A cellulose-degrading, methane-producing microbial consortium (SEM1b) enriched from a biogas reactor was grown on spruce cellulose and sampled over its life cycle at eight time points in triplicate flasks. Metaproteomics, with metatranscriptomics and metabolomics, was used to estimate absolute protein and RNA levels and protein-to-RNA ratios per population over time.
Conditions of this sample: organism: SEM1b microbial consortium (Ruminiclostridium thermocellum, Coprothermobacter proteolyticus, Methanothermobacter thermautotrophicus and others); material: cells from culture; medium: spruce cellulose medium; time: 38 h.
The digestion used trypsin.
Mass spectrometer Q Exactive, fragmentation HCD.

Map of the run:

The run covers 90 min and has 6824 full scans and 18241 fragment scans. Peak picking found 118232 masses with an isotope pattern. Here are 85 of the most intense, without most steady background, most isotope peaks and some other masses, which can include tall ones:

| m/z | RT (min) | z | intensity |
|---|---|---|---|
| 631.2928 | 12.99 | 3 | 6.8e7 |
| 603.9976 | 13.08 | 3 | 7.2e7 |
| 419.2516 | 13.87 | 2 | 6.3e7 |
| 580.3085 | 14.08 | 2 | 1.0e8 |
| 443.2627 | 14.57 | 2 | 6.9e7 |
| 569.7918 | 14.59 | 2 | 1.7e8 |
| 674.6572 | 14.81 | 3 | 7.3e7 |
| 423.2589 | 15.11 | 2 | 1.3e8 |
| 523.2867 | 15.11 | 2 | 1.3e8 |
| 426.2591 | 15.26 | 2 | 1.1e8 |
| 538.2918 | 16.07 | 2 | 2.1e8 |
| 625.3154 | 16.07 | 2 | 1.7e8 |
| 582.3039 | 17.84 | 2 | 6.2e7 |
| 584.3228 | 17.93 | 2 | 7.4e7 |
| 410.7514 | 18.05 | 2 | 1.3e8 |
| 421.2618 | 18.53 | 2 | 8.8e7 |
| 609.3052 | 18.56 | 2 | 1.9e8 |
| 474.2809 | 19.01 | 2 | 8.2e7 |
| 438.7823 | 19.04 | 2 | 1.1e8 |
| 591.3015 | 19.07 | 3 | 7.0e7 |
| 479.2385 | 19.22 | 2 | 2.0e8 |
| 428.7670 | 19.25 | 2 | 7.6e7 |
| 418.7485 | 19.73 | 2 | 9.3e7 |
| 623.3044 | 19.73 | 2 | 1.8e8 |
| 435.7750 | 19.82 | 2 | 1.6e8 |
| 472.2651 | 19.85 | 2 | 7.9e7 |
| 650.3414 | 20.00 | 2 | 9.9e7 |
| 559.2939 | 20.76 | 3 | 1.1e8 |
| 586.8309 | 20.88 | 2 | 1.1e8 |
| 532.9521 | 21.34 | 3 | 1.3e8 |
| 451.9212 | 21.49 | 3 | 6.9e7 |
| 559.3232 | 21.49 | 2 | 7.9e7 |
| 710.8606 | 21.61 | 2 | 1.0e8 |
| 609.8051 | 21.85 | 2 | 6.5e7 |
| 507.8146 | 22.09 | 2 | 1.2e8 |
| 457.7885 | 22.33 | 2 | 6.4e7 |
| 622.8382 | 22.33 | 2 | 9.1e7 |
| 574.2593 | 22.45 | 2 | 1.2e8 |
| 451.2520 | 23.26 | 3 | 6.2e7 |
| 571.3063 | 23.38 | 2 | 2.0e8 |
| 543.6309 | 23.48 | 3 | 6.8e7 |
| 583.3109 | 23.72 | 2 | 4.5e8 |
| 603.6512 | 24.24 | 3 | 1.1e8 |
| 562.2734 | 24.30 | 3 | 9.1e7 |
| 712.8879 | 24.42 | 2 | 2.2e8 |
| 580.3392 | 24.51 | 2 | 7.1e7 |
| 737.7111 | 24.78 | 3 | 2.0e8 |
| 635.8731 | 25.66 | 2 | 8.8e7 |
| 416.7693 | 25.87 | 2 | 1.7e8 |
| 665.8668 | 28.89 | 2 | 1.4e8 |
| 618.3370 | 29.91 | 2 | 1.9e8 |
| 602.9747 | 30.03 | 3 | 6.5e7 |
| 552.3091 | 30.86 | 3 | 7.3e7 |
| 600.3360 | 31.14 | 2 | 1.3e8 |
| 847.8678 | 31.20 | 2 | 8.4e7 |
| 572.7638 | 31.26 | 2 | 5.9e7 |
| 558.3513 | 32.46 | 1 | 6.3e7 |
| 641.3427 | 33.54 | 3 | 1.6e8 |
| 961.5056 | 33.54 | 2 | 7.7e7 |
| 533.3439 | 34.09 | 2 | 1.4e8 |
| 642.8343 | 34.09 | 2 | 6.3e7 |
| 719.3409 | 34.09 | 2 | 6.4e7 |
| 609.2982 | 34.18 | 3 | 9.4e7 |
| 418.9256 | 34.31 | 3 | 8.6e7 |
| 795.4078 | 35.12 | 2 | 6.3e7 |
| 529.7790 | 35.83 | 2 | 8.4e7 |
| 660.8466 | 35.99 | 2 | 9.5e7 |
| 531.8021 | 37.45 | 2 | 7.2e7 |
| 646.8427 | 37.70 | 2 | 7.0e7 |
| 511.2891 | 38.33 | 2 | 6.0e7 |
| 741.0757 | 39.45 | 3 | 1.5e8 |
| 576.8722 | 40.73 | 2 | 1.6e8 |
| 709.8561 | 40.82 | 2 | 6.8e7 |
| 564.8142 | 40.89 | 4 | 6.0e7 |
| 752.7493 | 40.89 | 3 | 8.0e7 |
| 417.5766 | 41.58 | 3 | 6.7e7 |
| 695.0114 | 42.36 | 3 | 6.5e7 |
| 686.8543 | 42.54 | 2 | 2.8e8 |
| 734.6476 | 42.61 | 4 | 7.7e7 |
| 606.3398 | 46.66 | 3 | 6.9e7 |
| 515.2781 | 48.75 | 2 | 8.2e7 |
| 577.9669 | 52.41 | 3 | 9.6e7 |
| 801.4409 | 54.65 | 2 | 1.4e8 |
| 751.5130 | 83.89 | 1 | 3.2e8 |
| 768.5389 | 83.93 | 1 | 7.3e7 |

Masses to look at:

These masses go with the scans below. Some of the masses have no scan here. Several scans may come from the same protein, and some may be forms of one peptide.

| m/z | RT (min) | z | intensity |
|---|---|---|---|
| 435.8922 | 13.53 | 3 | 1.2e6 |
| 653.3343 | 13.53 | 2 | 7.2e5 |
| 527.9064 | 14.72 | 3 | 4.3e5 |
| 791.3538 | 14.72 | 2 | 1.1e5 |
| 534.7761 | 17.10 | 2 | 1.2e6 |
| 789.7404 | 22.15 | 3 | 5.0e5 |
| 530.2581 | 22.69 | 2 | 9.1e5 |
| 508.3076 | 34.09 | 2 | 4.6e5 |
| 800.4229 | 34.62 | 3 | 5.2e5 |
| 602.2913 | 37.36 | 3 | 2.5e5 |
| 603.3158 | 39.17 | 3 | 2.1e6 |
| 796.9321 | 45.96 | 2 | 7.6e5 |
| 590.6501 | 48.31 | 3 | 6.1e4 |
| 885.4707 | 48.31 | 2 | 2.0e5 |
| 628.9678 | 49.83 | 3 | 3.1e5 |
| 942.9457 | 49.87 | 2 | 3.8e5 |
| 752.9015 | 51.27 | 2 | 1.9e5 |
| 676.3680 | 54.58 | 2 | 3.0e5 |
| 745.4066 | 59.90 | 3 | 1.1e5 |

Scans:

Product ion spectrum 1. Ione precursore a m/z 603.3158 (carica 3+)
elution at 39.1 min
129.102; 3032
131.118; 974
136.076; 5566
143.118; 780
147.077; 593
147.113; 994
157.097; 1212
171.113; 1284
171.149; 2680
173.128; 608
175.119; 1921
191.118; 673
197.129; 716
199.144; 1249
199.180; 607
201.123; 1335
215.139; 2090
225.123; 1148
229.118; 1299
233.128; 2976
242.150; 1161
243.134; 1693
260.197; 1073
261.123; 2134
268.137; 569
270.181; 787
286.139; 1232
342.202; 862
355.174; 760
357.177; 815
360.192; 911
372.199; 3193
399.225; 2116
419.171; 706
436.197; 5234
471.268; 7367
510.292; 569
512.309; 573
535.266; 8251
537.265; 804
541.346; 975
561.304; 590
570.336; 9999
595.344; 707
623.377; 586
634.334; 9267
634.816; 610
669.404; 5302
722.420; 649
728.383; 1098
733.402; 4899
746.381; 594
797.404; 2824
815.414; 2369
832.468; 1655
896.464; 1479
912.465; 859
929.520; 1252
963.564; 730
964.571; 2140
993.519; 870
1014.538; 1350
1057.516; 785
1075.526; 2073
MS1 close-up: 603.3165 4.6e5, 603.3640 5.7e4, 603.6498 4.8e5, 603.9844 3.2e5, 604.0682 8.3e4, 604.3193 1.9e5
First choice: IGVELTDSPYVVVNM(+15.99)R
Est. probability: 99%
Source protein: Phosphoenolpyruvate carboxykinase [GTP] (pckG, A3DJE3, Acetivibrio thermocellus)
Assignments: 129.10: GV-CO internal | 136.08: imm. Y | 143.12: a2 | 157.10: GV internal | 171.11: b2 | 171.15: VV-CO internal | 175.12: y1 | 197.13: LT-H2O internal | 199.14: VV internal | 201.12: VE-CO internal | 215.14: LT internal | 225.12: EL-H2O internal | 229.12: VE internal | 233.13: PY-CO internal | 243.13: EL internal | 261.12: PY internal | 268.14: y4^2+ | 270.18: b3 | 286.14: GVE internal | 342.20: VEL internal | 360.19: PYV internal | 372.20: y3-CH4SO | 399.23: b4 | 419.17: y3-NH3 | 436.20: y3 | 471.27: y4-CH4SO | 512.31: b5 | 535.27: y4 | 570.34: y5-CH4SO | 595.34: b6-H2O | 634.33: y5 | 669.40: y6-CH4SO | 728.38: b7 | 733.40: y6 | 797.40: b8-H2O | 815.41: b8 | 832.47: y7-CH4SO | 896.46: y7 | 912.47: b9 | 929.52: y8-CH4SO | 993.52: y8 | 1057.52: b10-H2O | 1075.53: b10

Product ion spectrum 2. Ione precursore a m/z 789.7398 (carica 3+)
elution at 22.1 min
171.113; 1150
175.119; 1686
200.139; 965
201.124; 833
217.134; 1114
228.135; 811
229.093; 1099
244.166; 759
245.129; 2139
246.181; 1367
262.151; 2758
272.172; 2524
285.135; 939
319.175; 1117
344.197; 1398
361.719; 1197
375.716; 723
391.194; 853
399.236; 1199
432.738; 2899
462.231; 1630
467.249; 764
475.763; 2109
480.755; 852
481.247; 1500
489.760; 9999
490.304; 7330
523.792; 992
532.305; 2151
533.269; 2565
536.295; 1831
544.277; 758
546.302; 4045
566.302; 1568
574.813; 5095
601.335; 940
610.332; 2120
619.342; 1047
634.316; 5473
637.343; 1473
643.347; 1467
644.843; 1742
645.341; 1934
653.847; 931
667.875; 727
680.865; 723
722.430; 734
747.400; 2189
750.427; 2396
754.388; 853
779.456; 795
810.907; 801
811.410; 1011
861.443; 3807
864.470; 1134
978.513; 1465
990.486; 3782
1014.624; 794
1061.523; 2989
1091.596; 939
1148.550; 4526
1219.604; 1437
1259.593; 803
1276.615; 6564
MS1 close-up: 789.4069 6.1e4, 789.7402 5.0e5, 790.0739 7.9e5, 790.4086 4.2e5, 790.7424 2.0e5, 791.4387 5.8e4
First choice: no reliable match

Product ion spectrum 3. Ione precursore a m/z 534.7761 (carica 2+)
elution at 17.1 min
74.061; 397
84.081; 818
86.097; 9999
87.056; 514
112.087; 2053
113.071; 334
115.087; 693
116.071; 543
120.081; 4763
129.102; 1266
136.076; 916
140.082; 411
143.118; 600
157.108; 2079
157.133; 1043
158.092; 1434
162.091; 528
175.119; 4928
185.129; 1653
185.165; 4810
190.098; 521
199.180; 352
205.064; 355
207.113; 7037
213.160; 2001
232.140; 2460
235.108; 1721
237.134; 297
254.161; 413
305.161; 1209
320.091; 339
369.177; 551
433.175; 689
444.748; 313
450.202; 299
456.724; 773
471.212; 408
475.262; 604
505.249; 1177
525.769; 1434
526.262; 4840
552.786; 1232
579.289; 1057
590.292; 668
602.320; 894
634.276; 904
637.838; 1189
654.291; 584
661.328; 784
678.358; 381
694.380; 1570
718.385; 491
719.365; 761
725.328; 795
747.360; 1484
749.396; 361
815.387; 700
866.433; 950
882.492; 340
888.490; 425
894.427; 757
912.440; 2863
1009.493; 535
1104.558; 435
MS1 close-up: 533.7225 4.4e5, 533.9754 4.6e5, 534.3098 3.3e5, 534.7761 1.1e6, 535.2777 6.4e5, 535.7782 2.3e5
First choice: RPGC(+57.02)YLFR
Est. probability: 99%
Source protein: Phosphoenolpyruvate carboxykinase [GTP] (pckG, A3DJE3, Acetivibrio thermocellus)
Assignments: 86.10: imm. L/I | 112.09: imm. R-NH3 | 120.08: imm. F | 136.08: imm. Y | 157.11: y1-H2O | 158.09: y1-NH3 | 175.12: y1 | 237.13: b2-NH3 | 254.16: b2 | 305.16: y2-NH3 | 456.72: y7^2+ | 471.21: b4 | 525.77: prec-H2O^2+ | 526.26: prec-NH3^2+ | 634.28: b5 | 719.37: a6 | 747.36: b6 | 815.39: y6 | 866.43: a7 | 894.43: b7 | 912.44: y7

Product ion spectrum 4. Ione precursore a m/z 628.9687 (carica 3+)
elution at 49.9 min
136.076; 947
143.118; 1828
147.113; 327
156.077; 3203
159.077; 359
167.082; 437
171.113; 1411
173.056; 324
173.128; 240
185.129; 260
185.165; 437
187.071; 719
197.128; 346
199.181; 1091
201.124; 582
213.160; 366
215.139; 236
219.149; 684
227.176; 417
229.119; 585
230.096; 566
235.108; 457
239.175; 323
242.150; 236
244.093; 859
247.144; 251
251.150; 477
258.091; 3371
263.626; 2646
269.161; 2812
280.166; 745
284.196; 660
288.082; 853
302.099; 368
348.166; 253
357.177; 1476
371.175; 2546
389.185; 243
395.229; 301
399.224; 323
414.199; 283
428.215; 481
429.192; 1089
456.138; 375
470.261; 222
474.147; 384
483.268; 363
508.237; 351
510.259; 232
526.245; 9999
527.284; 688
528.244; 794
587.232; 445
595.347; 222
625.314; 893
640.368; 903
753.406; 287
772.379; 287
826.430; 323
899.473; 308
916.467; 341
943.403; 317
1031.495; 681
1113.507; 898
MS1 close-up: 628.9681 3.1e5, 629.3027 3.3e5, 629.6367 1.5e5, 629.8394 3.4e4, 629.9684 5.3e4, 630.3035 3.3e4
First choice: AVLDQLGEDGDFVPC(+57.02)LH
Est. probability: 99%
Source protein: Phosphoenolpyruvate carboxykinase [GTP] (pckG, A3DJE3, Acetivibrio thermocellus)
Assignments: 143.12: a2 | 156.08: y1 | 159.08: GE-CO internal | 171.11: b2 | 173.06: DG internal | 185.17: VL-CO internal | 187.07: GE internal | 197.13: VP internal | 201.12: LD-CO internal | 213.16: VL internal | 219.15: FV-CO internal | 229.12: LD internal | 230.10: PC(+57.02)-CO internal | 242.15: QL internal | 244.09: DQ internal | 247.14: FV internal | 251.15: y2-H2O | 258.09: PC(+57.02) internal | 263.63: y4^2+ | 269.16: y2 | 284.20: b3 | 288.08: DGD internal | 302.10: GED internal | 357.18: LDQ internal | 371.18: PC(+57.02)L internal | 399.22: b4 | 414.20: DQLG internal | 428.22: QLGE internal | 429.19: y3 | 470.26: LDQL internal | 508.24: y4-H2O | 510.26: b5-NH3 | 526.25: y4 | 527.28: b5 | 625.31: y5 | 640.37: b6 | 772.38: y6 | 826.43: b8 | 1113.51: b11

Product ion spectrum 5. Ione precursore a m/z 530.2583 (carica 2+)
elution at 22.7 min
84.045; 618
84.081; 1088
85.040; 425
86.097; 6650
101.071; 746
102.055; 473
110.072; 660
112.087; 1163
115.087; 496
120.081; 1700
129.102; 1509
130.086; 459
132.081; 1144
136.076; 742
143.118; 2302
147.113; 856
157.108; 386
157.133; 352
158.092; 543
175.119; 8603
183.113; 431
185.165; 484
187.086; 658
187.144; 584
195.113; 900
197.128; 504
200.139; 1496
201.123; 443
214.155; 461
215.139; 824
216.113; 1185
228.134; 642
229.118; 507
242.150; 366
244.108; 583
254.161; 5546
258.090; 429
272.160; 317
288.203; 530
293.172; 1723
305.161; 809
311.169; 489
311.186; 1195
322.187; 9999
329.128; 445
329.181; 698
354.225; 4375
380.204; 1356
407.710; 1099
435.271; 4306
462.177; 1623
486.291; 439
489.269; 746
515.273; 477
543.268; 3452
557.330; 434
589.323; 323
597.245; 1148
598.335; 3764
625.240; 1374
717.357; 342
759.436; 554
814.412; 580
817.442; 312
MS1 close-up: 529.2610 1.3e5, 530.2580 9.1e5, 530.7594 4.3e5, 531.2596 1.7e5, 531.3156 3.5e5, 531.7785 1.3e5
Relative to scan 3, the neutral mass is about 9.04 Da lighter. Shared peaks include scan 3's b2 and y1. Moved by the same mass: that scan's b4 to 462.18, b5 to 625.24.
First choice: RPGC(+47.98)YLFR
Est. probability: 85%
Source protein: Phosphoenolpyruvate carboxykinase [GTP] (pckG, A3DJE3, Acetivibrio thermocellus)
Assignments: 86.10: imm. L/I | 112.09: imm. R-NH3 | 120.08: imm. F | 136.08: imm. Y | 157.11: y1-H2O | 158.09: y1-NH3 | 175.12: y1 | 254.16: b2 | 293.17: b3-H2O | 305.16: y2-NH3 | 311.19: b3 | 322.19: y2 | 435.27: y3 | 462.18: b4 | 597.25: a5 | 598.34: y4 | 625.24: b5

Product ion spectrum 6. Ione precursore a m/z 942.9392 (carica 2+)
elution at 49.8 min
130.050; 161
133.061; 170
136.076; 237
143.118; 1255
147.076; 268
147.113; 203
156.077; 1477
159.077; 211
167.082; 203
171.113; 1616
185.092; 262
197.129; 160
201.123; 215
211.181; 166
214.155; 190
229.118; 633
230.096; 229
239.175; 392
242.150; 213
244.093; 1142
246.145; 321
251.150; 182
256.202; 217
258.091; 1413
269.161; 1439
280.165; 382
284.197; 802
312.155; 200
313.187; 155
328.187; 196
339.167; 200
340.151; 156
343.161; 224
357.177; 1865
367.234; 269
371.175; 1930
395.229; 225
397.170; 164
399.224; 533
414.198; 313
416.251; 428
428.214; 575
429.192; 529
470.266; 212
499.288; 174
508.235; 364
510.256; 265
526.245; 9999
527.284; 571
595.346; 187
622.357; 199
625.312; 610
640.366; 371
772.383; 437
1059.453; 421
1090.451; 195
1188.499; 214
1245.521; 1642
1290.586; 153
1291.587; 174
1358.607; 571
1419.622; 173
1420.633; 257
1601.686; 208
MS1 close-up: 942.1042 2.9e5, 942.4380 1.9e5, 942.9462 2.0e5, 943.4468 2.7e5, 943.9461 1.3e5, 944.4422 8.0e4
Same neutral mass as scan 4, at another charge and at about the same time. The peaks in common include that scan's b5, b6, y1, y2, y3, y4, y5 and y6.
First choice: AVLDQLGEDGDFVPC(+57.02)LH
Est. probability: 90%
Source protein: Phosphoenolpyruvate carboxykinase [GTP] (pckG, A3DJE3, Acetivibrio thermocellus)
Assignments: 143.12: a2 | 156.08: y1 | 171.11: b2 | 197.13: VP internal | 201.12: LD-CO internal | 214.16: QL-CO internal | 229.12: LD internal | 230.10: PC(+57.02)-CO internal | 242.15: QL internal | 244.09: DQ internal | 251.15: y2-H2O | 256.20: a3 | 258.09: PC(+57.02) internal | 269.16: y2 | 284.20: b3 | 328.19: VLD internal | 357.18: LDQ internal | 371.18: PC(+57.02)L internal | 399.22: b4 | 414.20: DQLG internal | 428.21: QLGE internal | 429.19: y3 | 499.29: a5 | 508.24: y4-H2O | 510.26: b5-NH3 | 526.25: y4 | 527.28: b5 | 622.36: b6-H2O | 625.31: y5 | 640.37: b6 | 772.38: y6 | 1059.45: y9 | 1188.50: y10 | 1245.52: y11 | 1358.61: y12 | 1601.69: y14

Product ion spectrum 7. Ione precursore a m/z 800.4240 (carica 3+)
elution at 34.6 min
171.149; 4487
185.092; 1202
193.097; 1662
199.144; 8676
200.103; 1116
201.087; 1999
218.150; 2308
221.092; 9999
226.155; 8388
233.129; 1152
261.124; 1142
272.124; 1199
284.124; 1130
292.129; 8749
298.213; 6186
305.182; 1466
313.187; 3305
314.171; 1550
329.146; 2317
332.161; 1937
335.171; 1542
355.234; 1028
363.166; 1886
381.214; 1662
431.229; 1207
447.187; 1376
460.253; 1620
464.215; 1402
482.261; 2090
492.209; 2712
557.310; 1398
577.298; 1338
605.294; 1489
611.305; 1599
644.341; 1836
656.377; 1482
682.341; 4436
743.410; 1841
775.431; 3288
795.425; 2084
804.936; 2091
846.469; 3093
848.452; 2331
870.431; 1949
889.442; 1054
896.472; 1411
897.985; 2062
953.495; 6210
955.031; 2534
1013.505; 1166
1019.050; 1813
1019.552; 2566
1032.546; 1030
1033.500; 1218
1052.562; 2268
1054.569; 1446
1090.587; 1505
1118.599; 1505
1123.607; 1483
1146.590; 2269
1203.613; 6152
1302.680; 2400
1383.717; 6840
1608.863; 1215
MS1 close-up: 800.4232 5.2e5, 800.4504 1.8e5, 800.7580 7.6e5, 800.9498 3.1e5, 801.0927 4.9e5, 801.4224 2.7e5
First choice: YGAAEIVSPKPYAVGTIAETYAK
Est. probability: 99%
Source protein: CobW/HypB/UreG nucleotide-binding domain-containing protein (COPRO5265_1089, B5Y9F3, Coprothermobacter proteolyticus)
Assignments: 185.09: SP internal | 193.10: a2 | 200.10: GAA internal | 201.09: AE internal | 218.15: y2 | 221.09: b2 | 226.16: PK internal | 233.13: PY-CO internal | 261.12: PY internal | 272.12: AAE internal | 292.13: b3 | 313.19: SPK internal | 314.17: AEI internal | 329.15: GAAE internal | 332.16: PYA internal | 335.17: a4 | 363.17: b4 | 381.21: y3 | 431.23: PYAV internal | 460.25: KPYA internal | 464.22: a5 | 482.26: y4 | 492.21: b5 | 557.31: PKPYA internal | 577.30: a6 | 605.29: b6 | 611.31: y5 | 656.38: PKPYAV internal | 682.34: y6 | 795.43: y7 | 804.94: y15^2+ | 848.45: y16^2+ | 870.43: b9-H2O | 896.47: y8 | 897.99: y17^2+ | 953.50: y9 | 1019.05: y19^2+ | 1019.55: y19^2+ M+1 | 1052.56: y10 | 1054.57: y20^2+ | 1118.60: y22^2+ | 1123.61: y11 | 1383.72: y13 | 1608.86: y15

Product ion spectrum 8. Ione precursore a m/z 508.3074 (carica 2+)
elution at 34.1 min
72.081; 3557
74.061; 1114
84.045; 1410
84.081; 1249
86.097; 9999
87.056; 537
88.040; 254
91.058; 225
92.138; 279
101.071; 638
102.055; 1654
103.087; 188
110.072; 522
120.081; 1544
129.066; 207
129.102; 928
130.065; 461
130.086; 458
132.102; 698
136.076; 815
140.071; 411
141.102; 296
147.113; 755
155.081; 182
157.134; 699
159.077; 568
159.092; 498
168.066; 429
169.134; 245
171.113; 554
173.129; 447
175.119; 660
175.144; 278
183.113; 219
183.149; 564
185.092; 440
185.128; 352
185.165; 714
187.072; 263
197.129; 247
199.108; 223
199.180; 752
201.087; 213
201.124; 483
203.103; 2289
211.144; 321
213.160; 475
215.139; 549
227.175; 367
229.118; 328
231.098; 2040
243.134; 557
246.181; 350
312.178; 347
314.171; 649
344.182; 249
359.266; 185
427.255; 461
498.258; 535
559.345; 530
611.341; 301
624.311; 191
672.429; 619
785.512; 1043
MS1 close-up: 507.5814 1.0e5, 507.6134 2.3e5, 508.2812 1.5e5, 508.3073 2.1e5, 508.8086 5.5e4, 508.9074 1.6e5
First choice: TELLAEIVK
Est. probability: 99%
Source protein: TetR family transcriptional regulator (COPRO5265_1384, B5Y606, Coprothermobacter proteolyticus)
Assignments: 72.08: imm. V | 74.06: a1 | 84.05: imm. E-H2O | 84.08: imm. K-NH3 | 86.10: imm. L/I | 102.06: imm. E | 129.10: y1-H2O | 130.09: y1-NH3 | 147.11: y1 | 157.13: LA-CO internal | 185.13: LA internal | 185.17: IV-CO internal | 199.18: LL-CO internal | 201.09: AE internal | 203.10: a2 | 213.16: IV internal | 215.14: EL-CO internal | 227.18: LL internal | 231.10: b2 | 243.13: EL internal | 246.18: y2 | 314.17: LAE internal | 344.18: b3 | 359.27: y3 | 427.26: ELLA internal | 559.35: y5 | 672.43: y6 | 785.51: y7

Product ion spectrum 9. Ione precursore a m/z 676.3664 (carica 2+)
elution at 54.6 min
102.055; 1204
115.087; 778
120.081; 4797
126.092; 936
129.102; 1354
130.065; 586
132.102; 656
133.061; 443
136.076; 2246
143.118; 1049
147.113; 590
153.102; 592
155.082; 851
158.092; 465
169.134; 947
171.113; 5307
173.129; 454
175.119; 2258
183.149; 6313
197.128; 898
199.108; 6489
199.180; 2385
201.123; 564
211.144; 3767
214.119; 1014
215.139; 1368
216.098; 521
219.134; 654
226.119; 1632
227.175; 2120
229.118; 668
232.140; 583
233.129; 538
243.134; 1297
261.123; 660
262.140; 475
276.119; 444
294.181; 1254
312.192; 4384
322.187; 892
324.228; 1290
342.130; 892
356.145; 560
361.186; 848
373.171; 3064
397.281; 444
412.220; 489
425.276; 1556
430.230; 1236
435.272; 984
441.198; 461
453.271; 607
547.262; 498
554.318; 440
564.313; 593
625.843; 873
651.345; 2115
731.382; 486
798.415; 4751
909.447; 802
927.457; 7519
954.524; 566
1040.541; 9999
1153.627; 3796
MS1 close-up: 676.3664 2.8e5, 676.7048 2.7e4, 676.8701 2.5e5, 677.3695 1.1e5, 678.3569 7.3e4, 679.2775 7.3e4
First choice: TPILEFSELFR
Est. probability: 99%
Source protein: Histidine--tRNA ligase (hisS, B5Y8L3, Coprothermobacter proteolyticus)
Assignments: 102.06: imm. E | 120.08: imm. F | 158.09: y1-NH3 | 171.11: a2 | 175.12: y1 | 183.15: PI-CO internal | 199.11: b2 | 199.18: IL-CO internal | 211.14: PI internal | 215.14: LE-CO internal | 227.18: IL internal | 243.13: LE internal | 294.18: b3-H2O | 312.19: b3 | 322.19: y2 | 324.23: PIL internal | 397.28: a4 | 425.28: b4 | 435.27: y3 | 453.27: PILE internal | 554.32: b5 | 564.31: y4 | 625.84: y10^2+ | 651.35: y5 | 798.42: y6 | 909.45: y7-H2O | 927.46: y7 | 1040.54: y8 | 1153.63: y9

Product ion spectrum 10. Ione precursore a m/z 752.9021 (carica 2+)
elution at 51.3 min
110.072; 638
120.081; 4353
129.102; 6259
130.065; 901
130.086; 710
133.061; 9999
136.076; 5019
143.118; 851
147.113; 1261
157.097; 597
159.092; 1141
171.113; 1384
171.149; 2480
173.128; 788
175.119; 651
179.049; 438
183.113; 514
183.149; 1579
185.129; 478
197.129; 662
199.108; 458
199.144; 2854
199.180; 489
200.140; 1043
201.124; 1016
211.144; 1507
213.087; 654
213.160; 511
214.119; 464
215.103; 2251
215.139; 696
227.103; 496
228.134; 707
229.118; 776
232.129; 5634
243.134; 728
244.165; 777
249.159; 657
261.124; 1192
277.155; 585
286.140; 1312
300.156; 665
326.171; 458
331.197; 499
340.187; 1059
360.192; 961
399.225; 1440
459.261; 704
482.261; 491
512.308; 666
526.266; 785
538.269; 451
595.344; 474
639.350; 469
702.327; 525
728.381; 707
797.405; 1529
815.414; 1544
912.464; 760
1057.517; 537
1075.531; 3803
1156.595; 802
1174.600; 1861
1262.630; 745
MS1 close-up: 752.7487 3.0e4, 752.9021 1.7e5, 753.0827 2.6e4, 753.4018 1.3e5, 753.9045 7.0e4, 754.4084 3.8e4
Relative to scan 1, this peptide measures about 303.14 Da lighter. The peaks in common include scan 1's b2, b4, b5, b7, b8, b9 and b10. Moved by the same mass: scan 1's y3 to 133.06 (y1 here), y4 to 232.13 (y2 here), y5 to 331.20 (y3 here).
First choice: IGVELTDSPYVVVN
Est. probability: 99%
Source protein: Phosphoenolpyruvate carboxykinase [GTP] (pckG, A3DJE3, Acetivibrio thermocellus)
Assignments: 129.10: GV-CO internal | 133.06: y1 | 136.08: imm. Y | 143.12: a2 | 157.10: GV internal | 171.11: b2 | 171.15: VV-CO internal | 197.13: LT-H2O internal | 199.14: VV internal | 201.12: VE-CO internal | 214.12: y2-H2O | 215.10: y2-NH3 | 215.14: LT internal | 229.12: VE internal | 232.13: y2 | 243.13: EL internal | 261.12: PY internal | 286.14: GVE internal | 331.20: y3 | 360.19: PYV internal | 399.23: b4 | 459.26: PYVV internal | 512.31: b5 | 595.34: b6-H2O | 728.38: b7 | 797.41: b8-H2O | 815.41: b8 | 912.46: b9 | 1057.52: b10-H2O | 1075.53: b10 | 1156.60: b11-H2O | 1174.60: b11

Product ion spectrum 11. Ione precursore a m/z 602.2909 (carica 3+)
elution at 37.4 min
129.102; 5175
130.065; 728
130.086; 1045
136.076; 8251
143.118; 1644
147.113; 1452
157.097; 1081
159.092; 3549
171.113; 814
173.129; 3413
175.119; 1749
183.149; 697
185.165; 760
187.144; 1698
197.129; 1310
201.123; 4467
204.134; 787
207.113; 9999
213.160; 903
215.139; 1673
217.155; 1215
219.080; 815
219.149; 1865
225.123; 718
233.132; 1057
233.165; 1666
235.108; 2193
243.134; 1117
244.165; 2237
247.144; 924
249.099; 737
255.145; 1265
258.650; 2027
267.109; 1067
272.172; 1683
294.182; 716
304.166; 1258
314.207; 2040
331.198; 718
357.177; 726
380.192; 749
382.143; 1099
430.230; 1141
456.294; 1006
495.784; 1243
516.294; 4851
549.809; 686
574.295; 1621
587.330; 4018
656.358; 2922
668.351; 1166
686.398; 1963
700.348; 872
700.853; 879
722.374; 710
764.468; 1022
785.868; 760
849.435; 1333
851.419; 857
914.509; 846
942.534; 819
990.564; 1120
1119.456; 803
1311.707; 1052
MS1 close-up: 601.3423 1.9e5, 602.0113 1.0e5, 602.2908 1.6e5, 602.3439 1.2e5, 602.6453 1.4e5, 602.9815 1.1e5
First choice: SFWEGHM(+15.99)DLVAPFPR
Est. probability: 99%
Source protein: Putative glucose-1-phosphate adenylyltransferase (COPRO5265_1136, B5Y9J8, Coprothermobacter proteolyticus)
Assignments: 159.09: imm. W | 175.12: y1 | 207.11: a2 | 235.11: b2 | 255.15: y2-NH3 | 258.65: y4^2+ | 272.17: y2 | 516.29: y4 | 587.33: y5 | 686.40: y6 | 914.51: y8 | 1119.46: b9

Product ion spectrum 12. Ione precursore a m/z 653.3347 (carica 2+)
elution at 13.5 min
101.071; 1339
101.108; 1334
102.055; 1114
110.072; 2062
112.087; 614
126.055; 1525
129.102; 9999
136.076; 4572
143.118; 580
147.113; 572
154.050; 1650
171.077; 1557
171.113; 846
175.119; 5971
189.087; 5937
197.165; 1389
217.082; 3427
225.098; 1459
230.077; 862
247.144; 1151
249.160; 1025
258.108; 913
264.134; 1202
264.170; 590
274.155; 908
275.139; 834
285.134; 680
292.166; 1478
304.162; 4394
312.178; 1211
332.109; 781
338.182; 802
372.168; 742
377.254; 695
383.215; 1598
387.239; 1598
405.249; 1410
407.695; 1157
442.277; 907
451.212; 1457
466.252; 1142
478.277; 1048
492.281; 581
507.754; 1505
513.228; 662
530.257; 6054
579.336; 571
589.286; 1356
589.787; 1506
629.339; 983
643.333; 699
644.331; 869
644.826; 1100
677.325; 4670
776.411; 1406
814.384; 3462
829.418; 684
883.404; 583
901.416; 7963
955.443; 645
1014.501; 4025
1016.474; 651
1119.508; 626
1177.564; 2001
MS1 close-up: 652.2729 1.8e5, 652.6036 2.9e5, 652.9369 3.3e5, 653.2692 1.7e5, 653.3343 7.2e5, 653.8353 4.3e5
First choice: KYISHFPEER
Est. probability: 99%
Source protein: Phosphoenolpyruvate carboxykinase [GTP] (pckG, A3DJE3, Acetivibrio thermocellus)
Assignments: 101.11: a1 | 102.06: imm. E | 110.07: imm. H | 112.09: imm. R-NH3 | 136.08: imm. Y | 175.12: y1 | 225.10: SH internal | 264.17: a2 | 274.16: b2-H2O | 275.14: b2-NH3 | 285.13: HF internal | 292.17: b2 | 304.16: y2 | 338.18: ISH internal | 372.17: SHF internal | 377.25: a3 | 387.24: b3-H2O | 405.25: b3 | 407.70: y6^2+ | 451.21: y7^2+ | 492.28: b4 | 507.75: y8^2+ | 513.23: y4-NH3 | 530.26: y4 | 589.29: y9^2+ | 589.79: y9^2+ M+1 | 629.34: b5 | 644.33: prec-H2O^2+ | 644.83: prec-NH3^2+ | 677.33: y5 | 776.41: b6 | 814.38: y6 | 883.40: y7-H2O | 901.42: y7 | 1014.50: y8 | 1177.56: y9

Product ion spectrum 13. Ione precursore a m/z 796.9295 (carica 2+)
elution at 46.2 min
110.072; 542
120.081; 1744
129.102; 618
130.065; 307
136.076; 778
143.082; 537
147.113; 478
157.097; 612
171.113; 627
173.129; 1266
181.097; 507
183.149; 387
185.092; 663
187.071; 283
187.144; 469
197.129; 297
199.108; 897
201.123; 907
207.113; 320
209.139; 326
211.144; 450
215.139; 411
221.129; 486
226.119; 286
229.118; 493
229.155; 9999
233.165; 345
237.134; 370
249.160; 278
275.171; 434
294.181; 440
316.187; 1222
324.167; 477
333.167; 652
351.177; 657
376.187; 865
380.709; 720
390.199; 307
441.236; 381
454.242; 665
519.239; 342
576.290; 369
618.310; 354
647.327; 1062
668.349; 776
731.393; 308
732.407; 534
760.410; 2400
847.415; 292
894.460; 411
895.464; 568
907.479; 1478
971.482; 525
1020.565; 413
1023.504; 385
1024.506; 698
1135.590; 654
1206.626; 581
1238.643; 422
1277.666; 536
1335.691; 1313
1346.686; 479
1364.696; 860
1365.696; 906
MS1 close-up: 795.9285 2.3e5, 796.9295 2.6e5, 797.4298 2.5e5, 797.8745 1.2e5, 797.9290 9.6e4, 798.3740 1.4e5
First choice: HVNPQAIFIDAASPL
Est. probability: 99%
Source protein: CobW/HypB/UreG nucleotide-binding domain-containing protein (COPRO5265_1089, B5Y9F3, Coprothermobacter proteolyticus)
Assignments: 110.07: imm. H | 120.08: imm. F | 143.08: AA internal | 157.10: SP-CO internal | 185.09: SP internal | 187.07: DA internal | 201.12: ID-CO internal | 209.14: a2 | 211.14: y2-H2O | 226.12: PQ internal | 229.12: ID internal | 229.16: y2 | 237.13: b2 | 316.19: y3 | 333.17: b3-H2O | 351.18: b3 | 376.19: FID internal | 380.71: b7^2+ | 454.24: b8^2+ | 576.29: b5 | 647.33: b6 | 760.41: b7 | 907.48: b8 | 1020.57: b9 | 1135.59: b10 | 1206.63: b11 | 1277.67: b12 | 1346.69: b13-H2O | 1364.70: b13 | 1365.70: b13 M+1

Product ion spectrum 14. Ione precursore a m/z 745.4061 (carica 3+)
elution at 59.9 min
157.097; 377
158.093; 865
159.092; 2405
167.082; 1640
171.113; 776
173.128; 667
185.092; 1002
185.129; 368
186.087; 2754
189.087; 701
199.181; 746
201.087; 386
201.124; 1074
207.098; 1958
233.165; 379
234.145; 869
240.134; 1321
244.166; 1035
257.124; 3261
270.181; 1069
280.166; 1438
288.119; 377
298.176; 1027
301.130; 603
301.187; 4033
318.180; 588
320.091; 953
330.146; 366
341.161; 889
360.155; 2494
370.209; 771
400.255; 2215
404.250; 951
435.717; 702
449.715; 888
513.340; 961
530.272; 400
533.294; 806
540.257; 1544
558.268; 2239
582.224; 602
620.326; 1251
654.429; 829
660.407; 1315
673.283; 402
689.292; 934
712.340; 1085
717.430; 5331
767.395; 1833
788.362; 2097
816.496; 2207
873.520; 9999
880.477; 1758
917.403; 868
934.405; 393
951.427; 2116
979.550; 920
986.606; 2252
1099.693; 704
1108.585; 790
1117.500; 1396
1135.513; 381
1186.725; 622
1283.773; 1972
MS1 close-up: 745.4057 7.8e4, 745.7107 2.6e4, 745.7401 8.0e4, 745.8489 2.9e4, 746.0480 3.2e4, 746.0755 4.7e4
First choice: NAAIGM(+15.99)DVYPSLLGVGFIVGPK
Est. probability: 99%
Source protein: Oligopeptide transporter, OPT family (COPRO5265_1262, B5Y9W7, Coprothermobacter proteolyticus)
Assignments: 157.10: GV internal | 158.09: a2 | 167.08: PS-H2O internal | 171.11: IG internal | 173.13: SL-CO internal | 185.09: PS internal | 185.13: AI internal | 186.09: b2 | 201.12: SL internal | 244.17: y2 | 257.12: b3 | 270.18: LGV internal | 280.17: PSL-H2O internal | 298.18: PSL internal | 301.19: y3 | 318.18: GFI internal | 320.09: GM(+15.99)D internal | 370.21: b4 | 400.26: y4 | 513.34: y5 | 660.41: y6 | 689.29: b7 | 717.43: y7 | 788.36: b8 | 816.50: y8 | 873.52: y9 | 934.41: b9-NH3 | 951.43: b9 | 986.61: y10 | 1099.69: y11 | 1117.50: b11-H2O | 1135.51: b11 | 1186.73: y12 | 1283.77: y13

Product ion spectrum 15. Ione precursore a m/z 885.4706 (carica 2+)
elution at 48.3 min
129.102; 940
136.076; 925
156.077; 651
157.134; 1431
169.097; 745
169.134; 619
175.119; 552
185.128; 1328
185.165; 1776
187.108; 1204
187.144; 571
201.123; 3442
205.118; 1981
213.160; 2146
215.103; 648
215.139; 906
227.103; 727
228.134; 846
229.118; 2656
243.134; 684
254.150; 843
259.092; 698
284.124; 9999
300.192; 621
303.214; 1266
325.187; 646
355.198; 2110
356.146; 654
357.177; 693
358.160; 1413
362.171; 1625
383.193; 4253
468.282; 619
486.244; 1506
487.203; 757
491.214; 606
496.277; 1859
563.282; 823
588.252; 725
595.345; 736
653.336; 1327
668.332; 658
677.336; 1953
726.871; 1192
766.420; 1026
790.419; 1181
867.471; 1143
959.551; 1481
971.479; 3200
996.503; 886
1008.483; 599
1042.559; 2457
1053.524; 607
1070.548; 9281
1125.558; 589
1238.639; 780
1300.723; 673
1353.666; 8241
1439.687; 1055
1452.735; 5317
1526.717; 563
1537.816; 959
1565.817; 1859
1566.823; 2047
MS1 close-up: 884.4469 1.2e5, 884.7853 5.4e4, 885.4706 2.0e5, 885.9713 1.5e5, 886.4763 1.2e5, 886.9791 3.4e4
First choice: DLEETLNRVPADVIVS
Est. probability: 99%
Source protein: CobW/HypB/UreG nucleotide-binding domain-containing protein (COPRO5265_1089, B5Y9F3, Coprothermobacter proteolyticus)
Assignments: 169.10: PA internal | 185.17: VI-CO internal | 187.11: y2-H2O | 187.14: TL-CO internal | 201.12: a2 | 205.12: y2 | 213.16: VI internal | 215.10: DV internal | 215.14: TL internal | 228.13: LN internal | 229.12: b2 | 243.13: LE internal | 259.09: EE internal | 284.12: PAD internal | 300.19: y3-H2O | 358.16: b3 | 383.19: VPAD internal | 486.24: b8^2+ | 487.20: b4 | 496.28: PADVI internal | 588.25: b5 | 595.35: PADVIV internal | 668.33: b12-H2O^2+ | 677.34: b12^2+ | 726.87: b13^2+ | 971.48: b8 | 1042.56: a9 | 1053.52: b9-NH3 | 1070.55: b9 | 1238.64: b11 | 1353.67: b12 | 1452.74: b13 | 1537.82: a14 | 1565.82: b14 | 1566.82: b14 M+1

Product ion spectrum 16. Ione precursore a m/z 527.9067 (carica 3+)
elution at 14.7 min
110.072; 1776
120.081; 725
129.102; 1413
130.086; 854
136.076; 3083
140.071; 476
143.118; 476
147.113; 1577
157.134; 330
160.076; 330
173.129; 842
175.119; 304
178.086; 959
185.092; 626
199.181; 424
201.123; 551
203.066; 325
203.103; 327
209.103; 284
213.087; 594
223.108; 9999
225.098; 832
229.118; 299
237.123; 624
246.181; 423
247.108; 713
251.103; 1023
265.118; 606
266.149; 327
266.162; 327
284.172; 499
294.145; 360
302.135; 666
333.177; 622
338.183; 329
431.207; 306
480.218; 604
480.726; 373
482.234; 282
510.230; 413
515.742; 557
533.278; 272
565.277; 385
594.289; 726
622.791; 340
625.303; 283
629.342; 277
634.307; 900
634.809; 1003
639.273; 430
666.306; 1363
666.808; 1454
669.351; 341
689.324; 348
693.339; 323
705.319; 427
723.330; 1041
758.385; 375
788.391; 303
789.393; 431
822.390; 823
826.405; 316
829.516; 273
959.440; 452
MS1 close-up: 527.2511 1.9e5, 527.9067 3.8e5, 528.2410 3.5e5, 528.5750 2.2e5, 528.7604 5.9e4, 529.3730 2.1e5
First choice: SYSDVAHEYVM(+15.99)HK
Est. probability: 99%
Source protein: CobW/HypB/UreG nucleotide-binding domain-containing protein (COPRO5265_1089, B5Y9F3, Coprothermobacter proteolyticus)
Assignments: 110.07: imm. H | 129.10: y1-H2O | 130.09: y1-NH3 | 136.08: imm. Y | 147.11: y1 | 203.07: SD internal | 209.10: AH internal | 223.11: a2 | 251.10: b2 | 266.16: y2-H2O | 284.17: y2 | 302.14: SDV internal | 431.21: y3 | 515.74: y8^2+ | 533.28: y9-CH4SO^2+ | 565.28: y9^2+ | 622.79: y10^2+ | 629.34: y5-CH4SO | 634.31: y11-CH4SO^2+ | 634.81: y11-CH4SO^2+ M+1 | 666.31: y11^2+ | 666.81: y11^2+ M+1 | 693.34: y5 | 758.39: y6-CH4SO | 959.44: y7

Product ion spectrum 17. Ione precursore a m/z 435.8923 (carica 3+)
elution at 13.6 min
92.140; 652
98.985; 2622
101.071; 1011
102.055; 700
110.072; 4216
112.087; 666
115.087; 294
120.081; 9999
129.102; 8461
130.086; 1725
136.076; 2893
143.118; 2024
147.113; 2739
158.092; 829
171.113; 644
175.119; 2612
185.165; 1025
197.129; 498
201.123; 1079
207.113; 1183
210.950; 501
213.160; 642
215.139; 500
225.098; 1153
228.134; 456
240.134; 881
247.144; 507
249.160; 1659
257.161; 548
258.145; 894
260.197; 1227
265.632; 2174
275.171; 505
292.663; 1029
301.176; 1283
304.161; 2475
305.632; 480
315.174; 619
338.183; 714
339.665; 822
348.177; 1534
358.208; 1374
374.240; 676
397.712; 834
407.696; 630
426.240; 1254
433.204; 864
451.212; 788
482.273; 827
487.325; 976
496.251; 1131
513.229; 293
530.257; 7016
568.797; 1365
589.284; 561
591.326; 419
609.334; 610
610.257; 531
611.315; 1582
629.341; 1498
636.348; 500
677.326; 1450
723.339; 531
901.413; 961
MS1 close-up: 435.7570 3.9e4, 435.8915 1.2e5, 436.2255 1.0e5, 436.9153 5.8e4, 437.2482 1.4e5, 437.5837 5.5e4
The same neutral mass as scan 12, at another charge and at about the same time. The peaks in common include that scan's y1, y2, y4, y5, y6^2+, y7, y7^2+ and y9^2+.
First choice: KYISHFPEER
Est. probability: 99%
Source protein: Phosphoenolpyruvate carboxykinase [GTP] (pckG, A3DJE3, Acetivibrio thermocellus)
Assignments: 102.06: imm. E | 110.07: imm. H | 112.09: imm. R-NH3 | 120.08: imm. F | 136.08: imm. Y | 158.09: y1-NH3 | 175.12: y1 | 201.12: IS internal | 225.10: SH internal | 265.63: y4^2+ | 304.16: y2 | 315.17: b5^2+ | 338.18: ISH internal | 407.70: y6^2+ | 433.20: y3 | 451.21: y7^2+ | 513.23: y4-NH3 | 530.26: y4 | 589.28: y9^2+ | 629.34: b5 | 677.33: y5 | 901.41: y7

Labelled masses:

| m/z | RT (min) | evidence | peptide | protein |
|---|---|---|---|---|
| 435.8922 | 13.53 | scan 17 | KYISHFPEER | pckG |
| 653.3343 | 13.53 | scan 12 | KYISHFPEER | pckG |
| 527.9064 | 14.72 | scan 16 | SYSDVAHEYVM(+15.99)HK | CobW/HypB/UreG nucleotide-binding domain-containing protein (B5Y9F3) |
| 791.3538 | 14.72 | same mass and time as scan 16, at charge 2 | SYSDVAHEYVM(+15.99)HK | CobW/HypB/UreG nucleotide-binding domain-containing protein (B5Y9F3) |
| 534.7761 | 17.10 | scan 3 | RPGC(+57.02)YLFR | pckG |
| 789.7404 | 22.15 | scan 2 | unknown | - |
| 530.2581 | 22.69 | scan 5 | RPGC(+47.98)YLFR | pckG |
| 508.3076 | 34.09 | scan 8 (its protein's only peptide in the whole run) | TELLAEIVK | TetR family transcriptional regulator (B5Y606) (rests on one peptide) |
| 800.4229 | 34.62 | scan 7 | YGAAEIVSPKPYAVGTIAETYAK | CobW/HypB/UreG nucleotide-binding domain-containing protein (B5Y9F3) |
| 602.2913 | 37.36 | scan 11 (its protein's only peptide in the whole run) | SFWEGHM(+15.99)DLVAPFPR | Putative glucose-1-phosphate adenylyltransferase (B5Y9J8) (rests on one peptide) |
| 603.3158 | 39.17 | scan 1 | IGVELTDSPYVVVNM(+15.99)R | pckG |
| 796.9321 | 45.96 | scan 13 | HVNPQAIFIDAASPL | CobW/HypB/UreG nucleotide-binding domain-containing protein (B5Y9F3) |
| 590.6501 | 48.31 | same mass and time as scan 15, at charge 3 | DLEETLNRVPADVIVS | CobW/HypB/UreG nucleotide-binding domain-containing protein (B5Y9F3) |
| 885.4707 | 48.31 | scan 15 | DLEETLNRVPADVIVS | CobW/HypB/UreG nucleotide-binding domain-containing protein (B5Y9F3) |
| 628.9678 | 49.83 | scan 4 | AVLDQLGEDGDFVPC(+57.02)LH | pckG |
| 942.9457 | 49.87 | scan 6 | AVLDQLGEDGDFVPC(+57.02)LH | pckG |
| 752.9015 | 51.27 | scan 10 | IGVELTDSPYVVVN | pckG |
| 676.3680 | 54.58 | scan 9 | TPILEFSELFR | hisS |
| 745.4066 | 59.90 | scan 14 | NAAIGM(+15.99)DVYPSLLGVGFIVGPK | Oligopeptide transporter, OPT family (B5Y9W7) |

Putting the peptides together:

- Scans 1, 3, 4, 5, 6, 10, 12 and 17: 5 peptides of Phosphoenolpyruvate carboxykinase [GTP] (pckG, A3DJE3, Acetivibrio thermocellus). These scans cover residues 59-66, 135-150, 158-174 and 197-206 of its 605 residues.
- Scans 7, 13, 15 and 16: 4 peptides of CobW/HypB/UreG nucleotide-binding domain-containing protein (COPRO5265_1089, B5Y9F3, Coprothermobacter proteolyticus). These scans cover residues 82-94, 287-301, 340-362 and 382-397 of its 438 residues.